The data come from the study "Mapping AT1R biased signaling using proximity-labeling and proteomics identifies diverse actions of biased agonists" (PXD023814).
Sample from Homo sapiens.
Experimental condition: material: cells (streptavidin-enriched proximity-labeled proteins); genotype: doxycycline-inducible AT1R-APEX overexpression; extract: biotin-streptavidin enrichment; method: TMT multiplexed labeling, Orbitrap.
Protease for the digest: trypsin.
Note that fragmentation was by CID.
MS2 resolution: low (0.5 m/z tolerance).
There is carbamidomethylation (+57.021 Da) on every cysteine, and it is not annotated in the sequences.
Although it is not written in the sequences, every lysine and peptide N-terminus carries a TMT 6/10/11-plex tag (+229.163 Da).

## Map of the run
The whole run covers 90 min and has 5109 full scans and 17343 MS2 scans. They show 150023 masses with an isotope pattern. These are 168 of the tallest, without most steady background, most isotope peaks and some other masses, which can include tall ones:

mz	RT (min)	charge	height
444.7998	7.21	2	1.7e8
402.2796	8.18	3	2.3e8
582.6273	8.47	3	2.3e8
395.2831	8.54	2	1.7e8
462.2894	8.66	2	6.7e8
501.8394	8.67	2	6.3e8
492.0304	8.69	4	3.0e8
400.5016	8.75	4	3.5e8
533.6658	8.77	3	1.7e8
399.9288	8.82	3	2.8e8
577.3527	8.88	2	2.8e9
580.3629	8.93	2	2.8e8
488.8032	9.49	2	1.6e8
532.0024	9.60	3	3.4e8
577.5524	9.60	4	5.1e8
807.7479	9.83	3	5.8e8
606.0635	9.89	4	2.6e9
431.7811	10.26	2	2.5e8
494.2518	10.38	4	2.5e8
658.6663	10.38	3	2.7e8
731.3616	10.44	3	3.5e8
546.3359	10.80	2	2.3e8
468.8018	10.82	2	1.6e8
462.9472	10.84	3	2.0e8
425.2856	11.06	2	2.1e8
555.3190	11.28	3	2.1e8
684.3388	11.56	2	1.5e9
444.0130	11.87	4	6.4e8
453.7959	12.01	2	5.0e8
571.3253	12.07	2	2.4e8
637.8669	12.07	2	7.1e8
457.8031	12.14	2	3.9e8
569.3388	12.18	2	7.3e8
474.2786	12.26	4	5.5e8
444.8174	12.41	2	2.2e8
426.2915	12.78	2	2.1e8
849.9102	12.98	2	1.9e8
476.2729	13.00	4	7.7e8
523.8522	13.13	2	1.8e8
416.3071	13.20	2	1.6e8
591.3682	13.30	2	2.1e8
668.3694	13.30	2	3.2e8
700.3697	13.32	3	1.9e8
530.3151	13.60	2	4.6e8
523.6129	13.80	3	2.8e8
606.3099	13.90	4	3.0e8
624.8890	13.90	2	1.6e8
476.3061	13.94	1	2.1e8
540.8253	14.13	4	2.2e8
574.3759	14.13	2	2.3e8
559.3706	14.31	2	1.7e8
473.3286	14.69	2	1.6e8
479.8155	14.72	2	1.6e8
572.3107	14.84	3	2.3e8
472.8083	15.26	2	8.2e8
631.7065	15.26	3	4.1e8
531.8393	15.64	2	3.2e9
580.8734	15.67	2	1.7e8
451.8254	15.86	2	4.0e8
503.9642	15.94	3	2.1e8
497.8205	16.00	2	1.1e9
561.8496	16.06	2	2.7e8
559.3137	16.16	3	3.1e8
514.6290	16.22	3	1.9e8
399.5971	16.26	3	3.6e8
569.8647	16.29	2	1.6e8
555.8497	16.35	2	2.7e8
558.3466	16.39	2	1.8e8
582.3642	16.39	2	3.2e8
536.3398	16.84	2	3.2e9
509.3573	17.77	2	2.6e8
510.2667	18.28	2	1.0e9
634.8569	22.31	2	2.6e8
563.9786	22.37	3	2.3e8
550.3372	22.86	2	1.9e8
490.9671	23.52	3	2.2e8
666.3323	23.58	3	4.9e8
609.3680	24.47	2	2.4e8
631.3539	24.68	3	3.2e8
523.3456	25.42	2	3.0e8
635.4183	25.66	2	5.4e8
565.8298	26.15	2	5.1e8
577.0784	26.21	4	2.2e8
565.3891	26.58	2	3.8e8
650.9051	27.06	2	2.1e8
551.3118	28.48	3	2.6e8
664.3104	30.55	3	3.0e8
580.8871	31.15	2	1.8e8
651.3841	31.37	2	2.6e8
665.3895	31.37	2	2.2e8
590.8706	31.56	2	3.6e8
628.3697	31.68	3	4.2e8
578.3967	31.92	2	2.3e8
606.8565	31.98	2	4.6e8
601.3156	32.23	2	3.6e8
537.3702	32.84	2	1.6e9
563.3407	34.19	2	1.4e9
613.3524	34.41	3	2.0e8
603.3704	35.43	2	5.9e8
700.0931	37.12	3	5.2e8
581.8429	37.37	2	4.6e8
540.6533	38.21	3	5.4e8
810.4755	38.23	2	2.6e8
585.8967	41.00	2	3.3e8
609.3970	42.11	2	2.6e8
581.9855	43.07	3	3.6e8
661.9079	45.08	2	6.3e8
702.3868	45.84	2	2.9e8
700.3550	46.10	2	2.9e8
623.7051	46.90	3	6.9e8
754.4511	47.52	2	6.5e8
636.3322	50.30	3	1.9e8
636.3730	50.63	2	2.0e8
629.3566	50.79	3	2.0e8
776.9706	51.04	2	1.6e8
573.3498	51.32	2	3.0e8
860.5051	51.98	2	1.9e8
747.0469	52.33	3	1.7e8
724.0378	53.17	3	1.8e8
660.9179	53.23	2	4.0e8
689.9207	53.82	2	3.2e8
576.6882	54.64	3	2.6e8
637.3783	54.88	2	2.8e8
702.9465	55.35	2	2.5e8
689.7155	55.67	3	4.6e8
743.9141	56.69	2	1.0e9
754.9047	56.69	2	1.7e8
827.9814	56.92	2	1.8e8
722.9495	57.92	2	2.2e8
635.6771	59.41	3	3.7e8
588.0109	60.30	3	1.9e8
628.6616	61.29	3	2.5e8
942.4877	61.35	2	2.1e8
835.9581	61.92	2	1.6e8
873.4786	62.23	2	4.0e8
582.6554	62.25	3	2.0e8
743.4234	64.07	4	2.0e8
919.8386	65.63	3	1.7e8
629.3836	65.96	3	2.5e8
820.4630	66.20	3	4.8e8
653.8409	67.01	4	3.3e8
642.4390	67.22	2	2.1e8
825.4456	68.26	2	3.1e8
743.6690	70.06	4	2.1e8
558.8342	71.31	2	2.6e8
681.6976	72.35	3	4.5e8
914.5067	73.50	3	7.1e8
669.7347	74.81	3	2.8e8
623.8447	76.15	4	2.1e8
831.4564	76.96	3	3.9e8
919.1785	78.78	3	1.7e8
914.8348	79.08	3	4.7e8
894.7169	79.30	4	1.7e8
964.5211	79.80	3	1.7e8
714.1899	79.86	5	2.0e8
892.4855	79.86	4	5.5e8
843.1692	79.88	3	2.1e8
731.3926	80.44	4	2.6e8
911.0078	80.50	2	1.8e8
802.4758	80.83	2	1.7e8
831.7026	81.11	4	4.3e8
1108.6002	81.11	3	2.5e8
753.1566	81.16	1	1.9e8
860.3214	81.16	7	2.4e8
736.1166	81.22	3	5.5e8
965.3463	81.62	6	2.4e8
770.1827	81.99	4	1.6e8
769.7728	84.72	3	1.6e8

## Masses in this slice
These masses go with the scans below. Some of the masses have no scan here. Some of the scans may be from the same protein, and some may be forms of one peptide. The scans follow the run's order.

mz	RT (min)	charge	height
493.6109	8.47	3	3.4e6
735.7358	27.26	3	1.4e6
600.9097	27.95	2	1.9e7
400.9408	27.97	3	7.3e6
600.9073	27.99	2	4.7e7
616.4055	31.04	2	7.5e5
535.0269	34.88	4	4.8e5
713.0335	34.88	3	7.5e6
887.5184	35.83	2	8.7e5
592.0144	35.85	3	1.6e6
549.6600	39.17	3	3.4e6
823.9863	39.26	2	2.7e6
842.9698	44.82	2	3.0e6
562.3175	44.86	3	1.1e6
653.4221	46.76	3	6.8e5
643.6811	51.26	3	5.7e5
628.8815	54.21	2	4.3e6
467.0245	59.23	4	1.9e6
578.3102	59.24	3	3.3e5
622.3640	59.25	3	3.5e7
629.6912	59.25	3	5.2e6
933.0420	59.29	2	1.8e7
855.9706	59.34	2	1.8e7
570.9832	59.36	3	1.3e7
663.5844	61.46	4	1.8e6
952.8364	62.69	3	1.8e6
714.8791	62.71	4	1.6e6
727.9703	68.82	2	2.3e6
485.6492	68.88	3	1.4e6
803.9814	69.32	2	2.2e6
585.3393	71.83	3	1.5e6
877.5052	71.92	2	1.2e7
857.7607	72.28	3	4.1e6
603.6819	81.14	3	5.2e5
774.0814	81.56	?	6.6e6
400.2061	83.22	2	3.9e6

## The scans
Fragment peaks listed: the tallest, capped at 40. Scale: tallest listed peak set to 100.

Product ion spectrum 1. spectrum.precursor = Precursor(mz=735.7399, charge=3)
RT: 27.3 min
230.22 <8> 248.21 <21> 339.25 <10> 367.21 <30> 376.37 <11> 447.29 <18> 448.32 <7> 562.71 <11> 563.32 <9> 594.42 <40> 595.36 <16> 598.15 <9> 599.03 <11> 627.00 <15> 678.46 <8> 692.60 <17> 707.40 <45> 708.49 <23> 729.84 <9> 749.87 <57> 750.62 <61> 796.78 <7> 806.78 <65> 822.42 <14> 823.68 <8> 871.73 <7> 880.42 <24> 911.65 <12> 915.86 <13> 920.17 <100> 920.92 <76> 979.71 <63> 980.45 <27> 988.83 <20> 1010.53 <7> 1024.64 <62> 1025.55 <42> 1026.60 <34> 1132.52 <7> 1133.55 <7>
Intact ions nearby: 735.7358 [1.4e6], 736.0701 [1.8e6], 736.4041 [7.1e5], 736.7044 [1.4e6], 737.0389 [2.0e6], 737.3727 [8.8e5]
Candidates, best first: unknown

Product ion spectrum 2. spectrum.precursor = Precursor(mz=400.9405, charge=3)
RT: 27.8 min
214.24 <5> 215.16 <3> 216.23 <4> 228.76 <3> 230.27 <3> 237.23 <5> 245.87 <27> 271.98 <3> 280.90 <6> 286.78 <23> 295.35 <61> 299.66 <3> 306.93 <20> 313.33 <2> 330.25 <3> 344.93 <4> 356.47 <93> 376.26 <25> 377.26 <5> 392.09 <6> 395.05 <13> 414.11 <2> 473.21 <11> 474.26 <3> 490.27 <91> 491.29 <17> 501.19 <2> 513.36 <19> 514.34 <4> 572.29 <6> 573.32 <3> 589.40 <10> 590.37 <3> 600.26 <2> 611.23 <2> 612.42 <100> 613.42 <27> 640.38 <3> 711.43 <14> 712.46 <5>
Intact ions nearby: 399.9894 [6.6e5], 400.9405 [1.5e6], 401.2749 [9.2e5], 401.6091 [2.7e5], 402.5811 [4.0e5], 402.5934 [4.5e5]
Candidates, best first:
1) VIAVVNK - 0.90
Source protein: Afadin (AFDN, P55196)
Annotated peaks: b4 612.42; b5++ 356.47; y2 490.27; y3++ 295.35; y2++ 245.87; b4 isotope 613.42; y1 376.26; b4++ 306.93; b3 513.36; y2 isotope 491.29; b5 711.43; precursor-H2O+++ 395.05; y2-NH3 473.21; y3 589.40; y1 isotope 377.26; b5 isotope 712.46; b3 isotope 514.34; y4++ 344.93; y3 isotope 590.37; y2-NH3 isotope 474.26

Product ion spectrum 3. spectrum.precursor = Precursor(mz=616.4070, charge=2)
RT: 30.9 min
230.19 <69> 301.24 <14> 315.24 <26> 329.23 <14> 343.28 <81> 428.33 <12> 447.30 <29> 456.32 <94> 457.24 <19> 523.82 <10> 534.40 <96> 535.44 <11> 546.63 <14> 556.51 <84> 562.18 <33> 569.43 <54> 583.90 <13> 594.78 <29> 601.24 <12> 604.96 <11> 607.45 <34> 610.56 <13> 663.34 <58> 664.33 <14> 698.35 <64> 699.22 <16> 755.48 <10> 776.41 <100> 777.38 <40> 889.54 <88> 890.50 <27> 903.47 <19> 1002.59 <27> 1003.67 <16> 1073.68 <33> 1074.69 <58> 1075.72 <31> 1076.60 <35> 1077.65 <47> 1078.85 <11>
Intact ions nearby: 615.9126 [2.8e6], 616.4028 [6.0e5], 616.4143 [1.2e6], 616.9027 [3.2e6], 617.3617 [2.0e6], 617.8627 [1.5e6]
Candidates, best first:
1) ILLESAK - 0.35
2) LLLESAK - 0.35
3) another sequence or form - 0.30
Source protein: Heparan-sulfate 6-O-sulfotransferase 1 (HS6ST1, O60243) (or a close relative), if the peptide is right
Annotated peaks for the first candidate: y5 776.41; y3 534.40; b2 456.32; y6 889.54; b1 343.28; b4 698.35; y4 663.34; b3 569.43; y5 isotope 777.38; precursor-H2O++ 607.45; y2 447.30; y6 isotope 890.50; a1 315.24; b2 isotope 457.24; b4 isotope 699.22; y4 isotope 664.33; a2 428.33; y3 isotope 535.44

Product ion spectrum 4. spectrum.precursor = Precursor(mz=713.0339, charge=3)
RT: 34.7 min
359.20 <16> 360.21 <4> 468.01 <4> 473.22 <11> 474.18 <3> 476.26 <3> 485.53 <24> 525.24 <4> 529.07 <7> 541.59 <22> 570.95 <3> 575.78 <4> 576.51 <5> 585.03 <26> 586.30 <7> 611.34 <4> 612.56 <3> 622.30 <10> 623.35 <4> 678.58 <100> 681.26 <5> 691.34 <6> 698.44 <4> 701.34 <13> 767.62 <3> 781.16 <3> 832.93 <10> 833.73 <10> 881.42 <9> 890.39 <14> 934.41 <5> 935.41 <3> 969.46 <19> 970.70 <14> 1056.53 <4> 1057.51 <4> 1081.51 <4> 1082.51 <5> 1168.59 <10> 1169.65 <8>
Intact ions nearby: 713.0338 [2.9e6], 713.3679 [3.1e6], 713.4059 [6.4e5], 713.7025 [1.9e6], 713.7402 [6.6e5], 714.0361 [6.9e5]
Candidates, best first:
1) SSFASPQFSPGTQLNPSR - 0.90
Source protein: USP6 N-terminal-like protein (USP6NL, Q92738)
Annotated peaks: b9++ 585.03; y9++ 485.53; y9 969.46; y3 359.20; b15++ 890.39; y4 473.22; b14++ 832.93; b9 1168.59; b4 622.30; b15-H2O++ or b15-NH3++ 881.42; b9 isotope 1169.65; y5 586.30; b5-H2O 691.34; b7 934.41; y10 1056.53; y3 isotope 360.21; b8 1081.51; b4 isotope 623.35; b9-H2O++ 575.78; y10 isotope 1057.51; b7 isotope 935.41; y4 isotope 474.18; y9-H2O++ 476.26

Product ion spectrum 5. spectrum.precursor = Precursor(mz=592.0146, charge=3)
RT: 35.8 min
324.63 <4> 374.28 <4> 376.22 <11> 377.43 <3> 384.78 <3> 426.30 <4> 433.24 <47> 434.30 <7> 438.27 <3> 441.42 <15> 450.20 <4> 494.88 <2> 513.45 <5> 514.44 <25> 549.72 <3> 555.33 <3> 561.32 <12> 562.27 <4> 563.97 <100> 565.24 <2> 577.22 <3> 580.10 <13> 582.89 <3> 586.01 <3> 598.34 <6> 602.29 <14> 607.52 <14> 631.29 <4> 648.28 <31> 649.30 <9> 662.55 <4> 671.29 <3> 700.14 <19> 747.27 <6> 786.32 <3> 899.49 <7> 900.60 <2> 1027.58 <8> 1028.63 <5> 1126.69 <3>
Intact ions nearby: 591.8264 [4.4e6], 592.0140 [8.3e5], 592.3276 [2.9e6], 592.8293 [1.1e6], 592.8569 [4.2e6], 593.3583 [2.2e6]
Candidates, best first:
1) LMQPSLQVSQGK - 0.99
Source protein: Glutathione S-transferase LANCL1 (LANCL1, O43813)
Annotated peaks: b8++ 563.97; y2 433.24; y4 648.28; b7++ 514.44; b11++ 700.14; b6-H2O++ 441.42; b9++ 607.52; b3 602.29; y3 561.32; y1 376.22; y4 isotope 649.30; b7 1027.58; b6 899.49; y2 isotope 434.30; y5 747.27; b9-H2O++ 598.34; b7 isotope 1028.63; y4++ 324.63; y5++ 374.28; y4-NH3 631.29; b6++ 450.20; y3 isotope 562.27; b5 786.32; y6++ 438.27; b8 1126.69; y7++ 494.88; b6 isotope 900.60

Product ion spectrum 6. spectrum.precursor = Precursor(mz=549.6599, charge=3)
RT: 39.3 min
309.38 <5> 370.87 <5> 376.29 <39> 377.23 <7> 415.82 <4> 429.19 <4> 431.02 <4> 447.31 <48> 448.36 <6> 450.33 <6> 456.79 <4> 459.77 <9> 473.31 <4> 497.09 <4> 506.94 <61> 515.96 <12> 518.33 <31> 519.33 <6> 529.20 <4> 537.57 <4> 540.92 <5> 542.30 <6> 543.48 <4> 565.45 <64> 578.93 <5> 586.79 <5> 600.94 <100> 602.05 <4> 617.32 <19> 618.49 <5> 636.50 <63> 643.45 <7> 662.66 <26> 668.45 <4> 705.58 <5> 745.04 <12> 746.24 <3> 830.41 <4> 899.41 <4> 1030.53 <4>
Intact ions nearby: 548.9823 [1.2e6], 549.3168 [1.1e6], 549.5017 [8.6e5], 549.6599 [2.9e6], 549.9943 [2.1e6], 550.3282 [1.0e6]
Candidates, best first:
1) QNGMGLSIVAAK - 0.99
Source protein: Afadin (AFDN, P55196)
Annotated peaks: b10++ 600.94; b9++ 565.45; b11++ 636.50; b8-H2O++ 506.94; y2 447.31; y1 376.29; y3 518.33; y4 617.32; b8++ 515.96; y1 isotope 377.23; y3 isotope 519.33; y2 isotope 448.36; y4 isotope 618.49; y4++ 309.38; b6++ 415.82; b6 830.41; b7-H2O 899.41; b3 529.20; b8 1030.53

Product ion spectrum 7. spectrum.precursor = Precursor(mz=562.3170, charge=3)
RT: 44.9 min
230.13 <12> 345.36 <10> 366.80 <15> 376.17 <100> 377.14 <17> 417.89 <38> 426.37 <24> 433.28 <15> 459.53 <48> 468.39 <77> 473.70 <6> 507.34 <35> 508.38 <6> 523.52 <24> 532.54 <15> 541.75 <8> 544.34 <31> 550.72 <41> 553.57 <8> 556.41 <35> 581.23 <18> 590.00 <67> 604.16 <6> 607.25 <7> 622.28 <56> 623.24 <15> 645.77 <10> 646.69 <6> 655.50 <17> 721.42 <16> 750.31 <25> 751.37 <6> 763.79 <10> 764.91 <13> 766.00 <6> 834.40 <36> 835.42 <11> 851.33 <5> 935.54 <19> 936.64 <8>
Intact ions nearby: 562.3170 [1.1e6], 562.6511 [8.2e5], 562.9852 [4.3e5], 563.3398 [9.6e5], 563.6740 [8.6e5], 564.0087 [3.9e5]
Candidates, best first:
1) TLYNLTQDMK - 0.99
Source protein: Glutathione S-transferase LANCL1 (LANCL1, O43813)
Annotated peaks: y1 376.17; b6++ 468.39; b8++ 590.00; y3 622.28; b6-H2O++ 459.53; b5++ 417.89; b5 834.40; precursor-H2O+++ 556.41; y2 507.34; y4 750.31; b7-H2O++ 523.52; y5++ 426.37; b6 935.54; b9++ 655.50; y1 isotope 377.14; b4 721.42; y3 isotope 623.24; b7++ 532.54; b5 isotope 835.42; b6 isotope 936.64; b3 607.25; y4 isotope 751.37; y2 isotope 508.38; y6-H2O++ 473.70; y3-H2O 604.16; y5 851.33

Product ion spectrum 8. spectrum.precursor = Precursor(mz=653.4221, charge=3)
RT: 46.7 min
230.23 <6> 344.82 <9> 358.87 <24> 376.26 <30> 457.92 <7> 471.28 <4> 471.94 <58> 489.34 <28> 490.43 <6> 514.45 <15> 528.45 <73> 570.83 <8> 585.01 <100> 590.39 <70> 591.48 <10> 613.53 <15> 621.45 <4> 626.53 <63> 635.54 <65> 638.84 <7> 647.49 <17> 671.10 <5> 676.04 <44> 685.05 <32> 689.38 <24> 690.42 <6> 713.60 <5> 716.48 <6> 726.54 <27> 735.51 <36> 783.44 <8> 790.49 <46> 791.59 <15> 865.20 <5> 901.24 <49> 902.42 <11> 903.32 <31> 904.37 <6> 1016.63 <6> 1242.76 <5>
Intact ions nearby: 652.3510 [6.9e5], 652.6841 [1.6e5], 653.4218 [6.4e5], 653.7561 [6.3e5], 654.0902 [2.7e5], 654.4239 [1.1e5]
Candidates, best first:
1) KEPEIITVTLK - 0.99
Source protein: Afadin (AFDN, P55196)
Annotated peaks: b6++ 585.01; b5++ 528.45; y3 590.39; b7++ 635.54; b7-H2O++ 626.53; b4++ 471.94; y5 790.49; b8-H2O++ 676.04; b9++ 735.51; b8++ 685.05; y1 376.26; y2 489.34; b9-H2O++ 726.54; b2++ 358.87; y4 689.38; precursor-H2O+++ 647.49; y5 isotope 791.59; y3 isotope 591.48; b2 716.48; y4 isotope 690.42; y2 isotope 490.43; y7 1016.63; y9 1242.76; y2-H2O 471.28

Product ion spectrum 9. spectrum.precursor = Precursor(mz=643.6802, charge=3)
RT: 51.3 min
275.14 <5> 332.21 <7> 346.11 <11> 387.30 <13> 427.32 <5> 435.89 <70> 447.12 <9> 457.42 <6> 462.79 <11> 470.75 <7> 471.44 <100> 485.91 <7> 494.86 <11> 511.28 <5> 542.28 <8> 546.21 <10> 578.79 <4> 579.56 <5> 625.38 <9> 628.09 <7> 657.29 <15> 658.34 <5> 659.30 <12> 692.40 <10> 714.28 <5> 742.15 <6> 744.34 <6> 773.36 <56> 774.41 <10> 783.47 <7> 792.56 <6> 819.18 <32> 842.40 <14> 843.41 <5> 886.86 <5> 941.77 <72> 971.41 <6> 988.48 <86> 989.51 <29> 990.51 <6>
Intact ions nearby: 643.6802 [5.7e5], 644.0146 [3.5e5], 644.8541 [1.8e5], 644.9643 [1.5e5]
Candidates, best first:
1) TQSLNPAPFSPLTAQQ - 0.99
Source protein: Afadin (AFDN, P55196)
Annotated peaks: b7++ 471.44; y9 988.48; b6++ 435.89; b5 773.36; b14-H2O++ 819.18; y9 isotope 989.51; y6 657.29; a6 842.40; b5++ 387.30; b4 659.30; y3 346.11; b3 546.21; b5 isotope 774.41; y4 447.12; y5-H2O 542.28; b13-H2O++ 783.47; b13++ 792.56; y7 744.34; y9-NH3 971.41; y2 275.14; y6 isotope 658.34

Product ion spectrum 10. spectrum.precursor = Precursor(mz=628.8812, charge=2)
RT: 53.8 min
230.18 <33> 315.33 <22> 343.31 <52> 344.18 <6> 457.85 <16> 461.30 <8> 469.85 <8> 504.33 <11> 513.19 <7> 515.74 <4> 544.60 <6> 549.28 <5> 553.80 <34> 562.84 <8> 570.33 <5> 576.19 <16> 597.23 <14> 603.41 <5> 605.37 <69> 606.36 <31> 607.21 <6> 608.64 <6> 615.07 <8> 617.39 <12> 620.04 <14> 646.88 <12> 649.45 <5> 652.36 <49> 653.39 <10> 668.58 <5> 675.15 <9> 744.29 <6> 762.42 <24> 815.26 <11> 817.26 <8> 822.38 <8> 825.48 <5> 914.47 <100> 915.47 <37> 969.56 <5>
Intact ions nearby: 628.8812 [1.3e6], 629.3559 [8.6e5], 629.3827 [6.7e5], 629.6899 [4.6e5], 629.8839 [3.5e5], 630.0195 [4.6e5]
Candidates, best first:
1) LPPDGLFLR - 0.98
Source protein: Leucine-rich repeat and fibronectin type III domain-containing protein 1 (LRFN1, Q9P244)
Annotated peaks: y8 914.47; y5 605.37; b1 343.31; b4 652.36; y8 isotope 915.47; y5 isotope 606.36; a1 315.33; y8++ 457.85; precursor-H2O++ 620.04; b4 isotope 653.39; b6 822.38; y7 817.26; b7 969.56

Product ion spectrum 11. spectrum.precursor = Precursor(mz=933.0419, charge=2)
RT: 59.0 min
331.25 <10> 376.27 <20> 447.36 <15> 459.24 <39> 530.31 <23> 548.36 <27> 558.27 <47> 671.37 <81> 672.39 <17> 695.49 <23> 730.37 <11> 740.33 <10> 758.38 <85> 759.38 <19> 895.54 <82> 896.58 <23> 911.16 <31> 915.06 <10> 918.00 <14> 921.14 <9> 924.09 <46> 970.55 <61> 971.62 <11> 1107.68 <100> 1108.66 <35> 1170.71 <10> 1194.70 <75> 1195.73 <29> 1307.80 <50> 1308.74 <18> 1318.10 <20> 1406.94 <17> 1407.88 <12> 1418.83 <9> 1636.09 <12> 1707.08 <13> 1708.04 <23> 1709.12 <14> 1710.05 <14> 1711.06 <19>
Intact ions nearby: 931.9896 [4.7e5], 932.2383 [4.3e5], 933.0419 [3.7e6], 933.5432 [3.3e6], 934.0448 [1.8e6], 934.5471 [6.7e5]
Candidates, best first:
1) TQVLSPDSLFTAK - 0.99
Source protein: Afadin (AFDN, P55196)
Annotated peaks: y8 1107.68; b5 758.38; y6 895.54; b4 671.37; y9 1194.70; b7 970.55; y10 1307.80; b3 558.27; precursor-H2O++ 924.09; b2 459.24; y8 isotope 1108.66; y9 isotope 1195.73; y3 548.36; y6 isotope 896.58; y4 695.49; a3 or y3-H2O 530.31; y1 376.27; b5 isotope 759.38; y10 isotope 1308.74; y11 1406.94; b4 isotope 672.39; y2 447.36; y11 isotope 1407.88; b7 isotope 971.62; a5 730.37; b9 1170.71; b1 331.25; b5-H2O 740.33; b11 1418.83

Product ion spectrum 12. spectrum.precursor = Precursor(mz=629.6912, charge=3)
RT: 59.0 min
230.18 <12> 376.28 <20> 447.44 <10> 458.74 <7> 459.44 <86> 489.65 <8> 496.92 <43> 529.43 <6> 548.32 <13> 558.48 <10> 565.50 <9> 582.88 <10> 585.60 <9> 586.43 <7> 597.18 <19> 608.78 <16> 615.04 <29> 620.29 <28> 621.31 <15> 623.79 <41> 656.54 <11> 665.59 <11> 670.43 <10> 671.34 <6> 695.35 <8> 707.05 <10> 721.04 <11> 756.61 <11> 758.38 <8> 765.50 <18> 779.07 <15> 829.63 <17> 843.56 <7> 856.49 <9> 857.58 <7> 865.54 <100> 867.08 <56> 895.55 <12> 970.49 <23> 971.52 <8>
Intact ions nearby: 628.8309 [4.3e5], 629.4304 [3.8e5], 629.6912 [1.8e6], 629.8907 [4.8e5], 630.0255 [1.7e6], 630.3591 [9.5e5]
Against scan 11, the neutral mass is about 21.98 Da heavier. Recurring here: that scan's b2, b3, b5, y1, y2, y3, y4 and y6.
Candidates, best first:
1) TQVLSPDSLFTAK and a sodium ion in place of a proton (+21.982 Da), position not fixed by the fragments - 0.90
Source protein: Afadin (AFDN, P55196)
Annotated peaks: b2 459.44; b7++ 496.92; precursor-H2O+++ 623.79; y1 376.28; b9++ 597.18; y9++ 608.78; y12++ 779.07; y3 548.32; y6 895.55; b11++ 721.04; y10-H2O++ 656.54; b12++ 756.61; y10++ 665.59; y2 447.44; b3 558.48; b10++ 670.43; y8++ 565.50; y4 695.35; b5 758.38

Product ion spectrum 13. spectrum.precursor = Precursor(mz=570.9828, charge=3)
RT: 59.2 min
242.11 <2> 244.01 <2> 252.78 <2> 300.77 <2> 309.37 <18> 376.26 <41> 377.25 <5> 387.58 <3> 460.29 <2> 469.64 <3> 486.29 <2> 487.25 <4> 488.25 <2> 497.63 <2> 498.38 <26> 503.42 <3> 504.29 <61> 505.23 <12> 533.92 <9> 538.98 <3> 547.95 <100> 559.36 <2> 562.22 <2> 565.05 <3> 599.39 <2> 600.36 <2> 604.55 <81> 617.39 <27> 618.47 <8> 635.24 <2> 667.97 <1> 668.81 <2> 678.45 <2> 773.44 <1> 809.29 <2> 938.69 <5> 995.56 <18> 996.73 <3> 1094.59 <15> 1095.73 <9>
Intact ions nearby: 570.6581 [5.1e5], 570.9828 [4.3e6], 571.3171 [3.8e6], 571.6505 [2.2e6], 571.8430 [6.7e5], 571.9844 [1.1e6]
Candidates, best first:
1) MVSMMEGVIQK - 0.99
Source protein: Afadin (AFDN, P55196)
Annotated peaks: b8++ 547.95; b9++ 604.55; y2 504.29; y1 376.26; y3 617.39; b7++ 498.38; b7 995.56; y3++ 309.37; b8 1094.59; y2 isotope 505.23; b8 isotope 1095.73; y3 isotope 618.47; y1 isotope 377.25; b6 938.69; y2-NH3 487.25; y5++ 387.58; b7 isotope 996.73; b6++ 469.64; precursor-H2O+++ 565.05; b8-H2O++ 538.98; b2 460.29; y2++ 252.78; b4 678.45; y2-H2O 486.29; b5 809.29; y2-NH3 isotope 488.25; y5 773.44

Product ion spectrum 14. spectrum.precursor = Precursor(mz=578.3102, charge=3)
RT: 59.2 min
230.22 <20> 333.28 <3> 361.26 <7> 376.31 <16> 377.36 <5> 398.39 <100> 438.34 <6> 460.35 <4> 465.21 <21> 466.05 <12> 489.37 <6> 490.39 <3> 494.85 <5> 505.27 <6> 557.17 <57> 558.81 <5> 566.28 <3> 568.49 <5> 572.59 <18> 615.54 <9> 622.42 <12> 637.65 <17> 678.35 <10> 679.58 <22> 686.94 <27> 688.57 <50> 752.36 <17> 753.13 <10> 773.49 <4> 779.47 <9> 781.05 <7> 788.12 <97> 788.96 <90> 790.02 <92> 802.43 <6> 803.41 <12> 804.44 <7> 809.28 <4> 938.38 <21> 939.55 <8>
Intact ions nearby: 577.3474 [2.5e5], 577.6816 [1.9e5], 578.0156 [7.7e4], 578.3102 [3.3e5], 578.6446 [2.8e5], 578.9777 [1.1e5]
Candidates, best first:
1) MVSMMEGVIQK + a sodium ion in place of a proton (+21.982 Da) (site open) - 0.40
2) another sequence or form - 0.60
Source protein: Afadin (AFDN, P55196), if the peptide is right
Annotated peaks: y10++ 686.94; b10++ 679.58; precursor-H2O+++ 572.59; y9++ 637.65; y1 376.31; b4 678.35; b9++ 615.54; b1 361.26; b8++ 558.81; y1 isotope 377.36; b5 809.28; b2 460.35; y5 773.49; a1 333.28

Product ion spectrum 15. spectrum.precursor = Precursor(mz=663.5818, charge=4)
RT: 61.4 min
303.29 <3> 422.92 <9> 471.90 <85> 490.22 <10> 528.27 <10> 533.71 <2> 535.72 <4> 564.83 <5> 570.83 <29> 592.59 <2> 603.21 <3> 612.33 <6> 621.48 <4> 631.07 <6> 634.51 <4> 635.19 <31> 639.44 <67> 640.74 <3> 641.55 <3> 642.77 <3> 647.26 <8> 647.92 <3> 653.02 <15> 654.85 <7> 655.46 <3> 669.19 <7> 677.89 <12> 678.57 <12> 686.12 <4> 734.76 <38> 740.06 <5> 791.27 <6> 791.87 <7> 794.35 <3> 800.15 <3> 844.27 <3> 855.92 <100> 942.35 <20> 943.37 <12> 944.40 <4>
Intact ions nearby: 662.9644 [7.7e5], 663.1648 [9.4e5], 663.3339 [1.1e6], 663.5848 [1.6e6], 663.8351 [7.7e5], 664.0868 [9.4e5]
Candidates, best first:
1) QGAIYHGLATLLNQPS[Phospho]PMM[Oxidation]QR - 0.50
2) QGAIYHGLATLLNQPS[Phospho]PM[Oxidation]MQR - 0.45
Source protein: Afadin (AFDN, P55196)
Annotated peaks for the first candidate: b14++ 855.92; y7++ 471.90; precursor-H3PO4++++ 639.44; b12++ 734.76; b9++ 570.83; y7 942.35; b11++ 677.89; y7 isotope 943.37; b10++ 621.48; y7-H3PO4 844.27; y2 303.29

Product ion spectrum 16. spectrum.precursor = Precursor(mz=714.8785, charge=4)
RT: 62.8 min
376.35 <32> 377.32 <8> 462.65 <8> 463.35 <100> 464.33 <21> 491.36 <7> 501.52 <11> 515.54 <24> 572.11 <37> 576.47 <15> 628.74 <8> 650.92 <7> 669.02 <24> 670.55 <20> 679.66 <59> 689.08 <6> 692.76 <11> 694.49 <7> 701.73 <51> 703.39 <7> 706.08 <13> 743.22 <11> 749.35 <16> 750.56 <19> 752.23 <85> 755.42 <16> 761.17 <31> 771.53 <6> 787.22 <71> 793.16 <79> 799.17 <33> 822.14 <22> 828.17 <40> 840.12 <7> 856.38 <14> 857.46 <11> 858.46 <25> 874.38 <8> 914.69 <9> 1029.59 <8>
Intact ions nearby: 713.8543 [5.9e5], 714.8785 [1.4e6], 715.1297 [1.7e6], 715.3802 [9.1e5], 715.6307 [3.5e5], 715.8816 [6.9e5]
Candidates, best first:
1) QQATQGWINTYPLSSGMSTISK - 0.90
Source protein: Phosphatidylinositol 4-kinase alpha (PI4KA, P42356)
Annotated peaks: y2 463.35; b11-H2O++ 752.23; b10++ 679.66; b8++ 572.11; y1 376.35; b11++ 761.17; b7++ 515.54; y11++ 669.02; y2 isotope 464.33; y12++ 750.56; y3 576.47; y15++ 914.69; y1 isotope 377.32; b7 1029.59

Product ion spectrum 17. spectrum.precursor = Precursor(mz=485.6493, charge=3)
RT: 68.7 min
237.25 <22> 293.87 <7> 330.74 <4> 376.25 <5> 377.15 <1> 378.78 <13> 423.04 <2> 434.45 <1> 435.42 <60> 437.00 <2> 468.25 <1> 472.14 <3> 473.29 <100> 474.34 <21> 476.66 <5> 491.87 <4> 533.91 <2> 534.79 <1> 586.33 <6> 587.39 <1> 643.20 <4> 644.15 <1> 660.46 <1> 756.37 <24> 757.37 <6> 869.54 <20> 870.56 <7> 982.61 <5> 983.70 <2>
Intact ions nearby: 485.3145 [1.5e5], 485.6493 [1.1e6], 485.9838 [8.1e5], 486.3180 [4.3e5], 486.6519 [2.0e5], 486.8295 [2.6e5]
Candidates, best first:
1) NALDLLLPK - 0.90
Annotated peaks: y2 473.29; b6++ 435.42; b5 756.37; y2++ 237.25; y2 isotope 474.34; b6 869.54; b5++ 378.78; b6 isotope 870.56; y3++ 293.87; b5 isotope 757.37; y3 586.33; y1 376.25; b7 982.61; b7++ 491.87; b4 643.20; b7 isotope 983.70; y3 isotope 587.39; b4 isotope 644.15; y1 isotope 377.15

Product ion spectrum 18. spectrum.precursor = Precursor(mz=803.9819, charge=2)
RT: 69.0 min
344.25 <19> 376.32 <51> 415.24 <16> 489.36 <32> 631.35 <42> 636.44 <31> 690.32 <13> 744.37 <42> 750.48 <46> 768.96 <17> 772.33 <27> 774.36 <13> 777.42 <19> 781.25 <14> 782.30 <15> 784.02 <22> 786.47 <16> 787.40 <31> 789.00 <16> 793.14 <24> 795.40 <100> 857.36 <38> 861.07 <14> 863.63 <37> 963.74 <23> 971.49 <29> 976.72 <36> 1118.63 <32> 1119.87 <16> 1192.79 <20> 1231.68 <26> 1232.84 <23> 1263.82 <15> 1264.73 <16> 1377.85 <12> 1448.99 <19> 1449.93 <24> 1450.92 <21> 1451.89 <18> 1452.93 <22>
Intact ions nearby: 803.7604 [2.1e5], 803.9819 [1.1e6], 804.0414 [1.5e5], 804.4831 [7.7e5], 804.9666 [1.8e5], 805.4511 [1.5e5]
Candidates, best first:
1) NASELLNFIK - 0.99
Source protein: Afadin (AFDN, P55196)
Annotated peaks: precursor-H2O++ 795.40; y1 376.32; y4 750.48; b4 631.35; b5 744.37; b6 857.36; y5 863.63; y6 976.72; y2 489.36; b8 1118.63; y3 636.44; b7 971.49; b9 1231.68; b9 isotope 1232.84; y8 1192.79; b1 344.25; b2 415.24; y9 1263.82

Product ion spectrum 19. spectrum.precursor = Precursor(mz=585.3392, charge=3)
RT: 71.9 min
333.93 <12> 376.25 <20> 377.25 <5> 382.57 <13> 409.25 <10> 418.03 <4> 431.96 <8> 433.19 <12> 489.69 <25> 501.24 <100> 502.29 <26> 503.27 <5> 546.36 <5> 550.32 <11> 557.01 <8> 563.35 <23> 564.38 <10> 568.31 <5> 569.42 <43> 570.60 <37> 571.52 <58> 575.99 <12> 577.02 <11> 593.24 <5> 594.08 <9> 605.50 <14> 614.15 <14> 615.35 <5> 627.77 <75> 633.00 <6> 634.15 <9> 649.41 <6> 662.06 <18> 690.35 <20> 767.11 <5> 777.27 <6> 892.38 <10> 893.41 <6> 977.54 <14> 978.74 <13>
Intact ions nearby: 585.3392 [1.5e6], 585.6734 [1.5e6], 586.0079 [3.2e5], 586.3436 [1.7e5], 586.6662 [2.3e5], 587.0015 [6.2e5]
Candidates, best first:
1) LIIPPVDYLPDNR - 0.99
Source protein: USP6 N-terminal-like protein (USP6NL, Q92738)
Annotated peaks: y4 501.24; b9++ 627.77; b3 569.42; y4 isotope 502.29; y5 614.15; b7 977.54; b4++ 333.93; y7 892.38; b6++ 431.96; y6 777.27; y7 isotope 893.41; y10++ 593.24

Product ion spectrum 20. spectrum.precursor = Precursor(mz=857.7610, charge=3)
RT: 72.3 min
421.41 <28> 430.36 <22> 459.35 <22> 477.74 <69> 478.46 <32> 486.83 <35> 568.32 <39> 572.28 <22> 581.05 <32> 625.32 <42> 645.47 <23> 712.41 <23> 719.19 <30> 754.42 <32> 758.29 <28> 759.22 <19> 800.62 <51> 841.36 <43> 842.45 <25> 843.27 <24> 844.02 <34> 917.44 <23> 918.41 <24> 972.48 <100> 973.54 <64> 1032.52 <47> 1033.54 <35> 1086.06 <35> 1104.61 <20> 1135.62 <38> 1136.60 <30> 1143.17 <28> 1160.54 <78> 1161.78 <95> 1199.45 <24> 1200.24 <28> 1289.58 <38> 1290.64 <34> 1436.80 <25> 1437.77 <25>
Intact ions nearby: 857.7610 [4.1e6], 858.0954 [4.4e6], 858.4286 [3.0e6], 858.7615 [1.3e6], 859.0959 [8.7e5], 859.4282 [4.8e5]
Candidates, best first:
1) SPGTWTIYFEGADYESHLLR - 0.99
Source protein: Afadin (AFDN, P55196)
Annotated peaks: b7 972.48; y10 1160.54; b7 isotope 973.54; y13++ 800.62; y8 1032.52; y5 625.32; b8 1135.62; y11 1289.58; b17++ 1086.06; y8 isotope 1033.54; y11 isotope 1290.64; y10++ 581.05; y6 754.42; y12++ 719.19; b8 isotope 1136.60; b5 758.29; y12 1436.80; y12 isotope 1437.77; b19++ 1199.45; y7 917.44; y11++ 645.47; y7++ 459.35; b4 572.28; b6++ 430.36

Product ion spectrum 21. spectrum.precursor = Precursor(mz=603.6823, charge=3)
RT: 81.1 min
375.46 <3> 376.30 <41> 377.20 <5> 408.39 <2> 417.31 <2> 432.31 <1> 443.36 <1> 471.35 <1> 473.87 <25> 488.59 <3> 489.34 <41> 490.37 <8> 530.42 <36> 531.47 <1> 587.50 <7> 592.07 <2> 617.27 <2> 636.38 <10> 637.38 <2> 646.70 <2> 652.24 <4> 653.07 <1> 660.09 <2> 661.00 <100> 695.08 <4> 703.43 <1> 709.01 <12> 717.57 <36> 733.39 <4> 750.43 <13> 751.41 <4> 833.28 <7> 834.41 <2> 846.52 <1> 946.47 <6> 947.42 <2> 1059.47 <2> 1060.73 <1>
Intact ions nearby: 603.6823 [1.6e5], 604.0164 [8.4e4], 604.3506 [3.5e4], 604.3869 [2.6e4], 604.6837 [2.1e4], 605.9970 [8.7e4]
Compared with scan 18, the neutral mass is about 202.08 Da heavier. Shared peaks include scan 18's y1, y2, y3 and y4. Shifted by that mass: that scan's b2 to 617.27 (b4 here), b4 to 833.28 (b6 here), b5 to 946.47 (b7 here).
Candidates, best first:
1) MANASELLNFIK - 0.99
Source protein: Afadin (AFDN, P55196)
Annotated peaks: b10++ 661.00; y2 489.34; y1 376.30; b8++ 530.42; b11++ 717.57; b7++ 473.87; y4 750.43; y3 636.38; y2 isotope 490.37; b6 833.28; b9++ 587.50; b7 946.47; y1 isotope 377.20; y4-NH3 733.39; y4 isotope 751.41; y3 isotope 637.38; b6 isotope 834.41; b6++ 417.31; b7 isotope 947.42; b4 617.27

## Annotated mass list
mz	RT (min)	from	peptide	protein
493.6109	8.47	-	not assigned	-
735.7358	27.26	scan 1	not assigned	-
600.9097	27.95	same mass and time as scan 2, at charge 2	VIAVVNK	AFDN
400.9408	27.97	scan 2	VIAVVNK	AFDN
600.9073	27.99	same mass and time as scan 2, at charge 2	VIAVVNK	AFDN
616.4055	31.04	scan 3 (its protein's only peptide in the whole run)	ILLESAK (only a guess)	HS6ST1 (or a close relative), if the peptide is right (rests on one peptide)
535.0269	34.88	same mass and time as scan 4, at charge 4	SSFASPQFSPGTQLNPSR	USP6NL
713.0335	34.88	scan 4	SSFASPQFSPGTQLNPSR	USP6NL
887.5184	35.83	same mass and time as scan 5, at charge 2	LMQPSLQVSQGK	LANCL1
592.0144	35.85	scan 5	LMQPSLQVSQGK	LANCL1
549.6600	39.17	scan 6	QNGMGLSIVAAK	AFDN
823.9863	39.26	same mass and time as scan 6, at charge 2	QNGMGLSIVAAK	AFDN
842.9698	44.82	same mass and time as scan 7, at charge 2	TLYNLTQDMK	LANCL1
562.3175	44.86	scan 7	TLYNLTQDMK	LANCL1
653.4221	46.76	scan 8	KEPEIITVTLK	AFDN
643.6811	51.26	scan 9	TQSLNPAPFSPLTAQQ	AFDN
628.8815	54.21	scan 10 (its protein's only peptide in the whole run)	LPPDGLFLR	LRFN1 (rests on one peptide)
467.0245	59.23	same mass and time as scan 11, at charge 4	TQVLSPDSLFTAK	AFDN
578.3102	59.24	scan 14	MVSMMEGVIQK plus a sodium ion in place of a proton (+21.982 Da), site not determined (only a guess)	AFDN, if the peptide is right
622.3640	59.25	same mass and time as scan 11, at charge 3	TQVLSPDSLFTAK	AFDN
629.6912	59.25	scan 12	TQVLSPDSLFTAK plus a sodium ion in place of a proton (+21.982 Da), site not determined	AFDN
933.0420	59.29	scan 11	TQVLSPDSLFTAK	AFDN
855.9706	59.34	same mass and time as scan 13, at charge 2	MVSMMEGVIQK	AFDN
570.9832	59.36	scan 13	MVSMMEGVIQK	AFDN
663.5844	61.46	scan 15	QGAIYHGLATLLNQPS[Phospho]PMM[Oxidation]QR (site uncertain)	AFDN
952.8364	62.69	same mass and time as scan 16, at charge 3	QQATQGWINTYPLSSGMSTISK	PI4KA
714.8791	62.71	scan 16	QQATQGWINTYPLSSGMSTISK	PI4KA
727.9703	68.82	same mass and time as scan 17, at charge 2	NALDLLLPK	-
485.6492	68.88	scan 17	NALDLLLPK	-
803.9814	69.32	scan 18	NASELLNFIK	AFDN
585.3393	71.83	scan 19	LIIPPVDYLPDNR	USP6NL
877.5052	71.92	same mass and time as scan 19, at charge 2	LIIPPVDYLPDNR	USP6NL
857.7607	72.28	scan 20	SPGTWTIYFEGADYESHLLR	AFDN
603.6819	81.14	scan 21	MANASELLNFIK	AFDN
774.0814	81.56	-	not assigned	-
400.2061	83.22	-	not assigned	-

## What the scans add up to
- Scans 2, 6, 8, 9, 11, 12, 13, 15, 18, 20 and 21: 10 peptides of Afadin (AFDN, P55196). These scans cover residues 663-680, 692-703, 973-992, 1003-1013, 1015-1026, 1092-1112, 1446-1461 and 1717-1729 of its 1824 residues. Scan 14 may belong here too.
- Scans 4 and 19: 2 peptides of USP6 N-terminal-like protein (USP6NL, Q92738). These scans cover residues 651-668 and 722-734 of its 828 residues.
- Scans 5 and 7: 2 peptides of Glutathione S-transferase LANCL1 (LANCL1, O43813). These scans cover residues 228-239 and 334-343 of its 399 residues.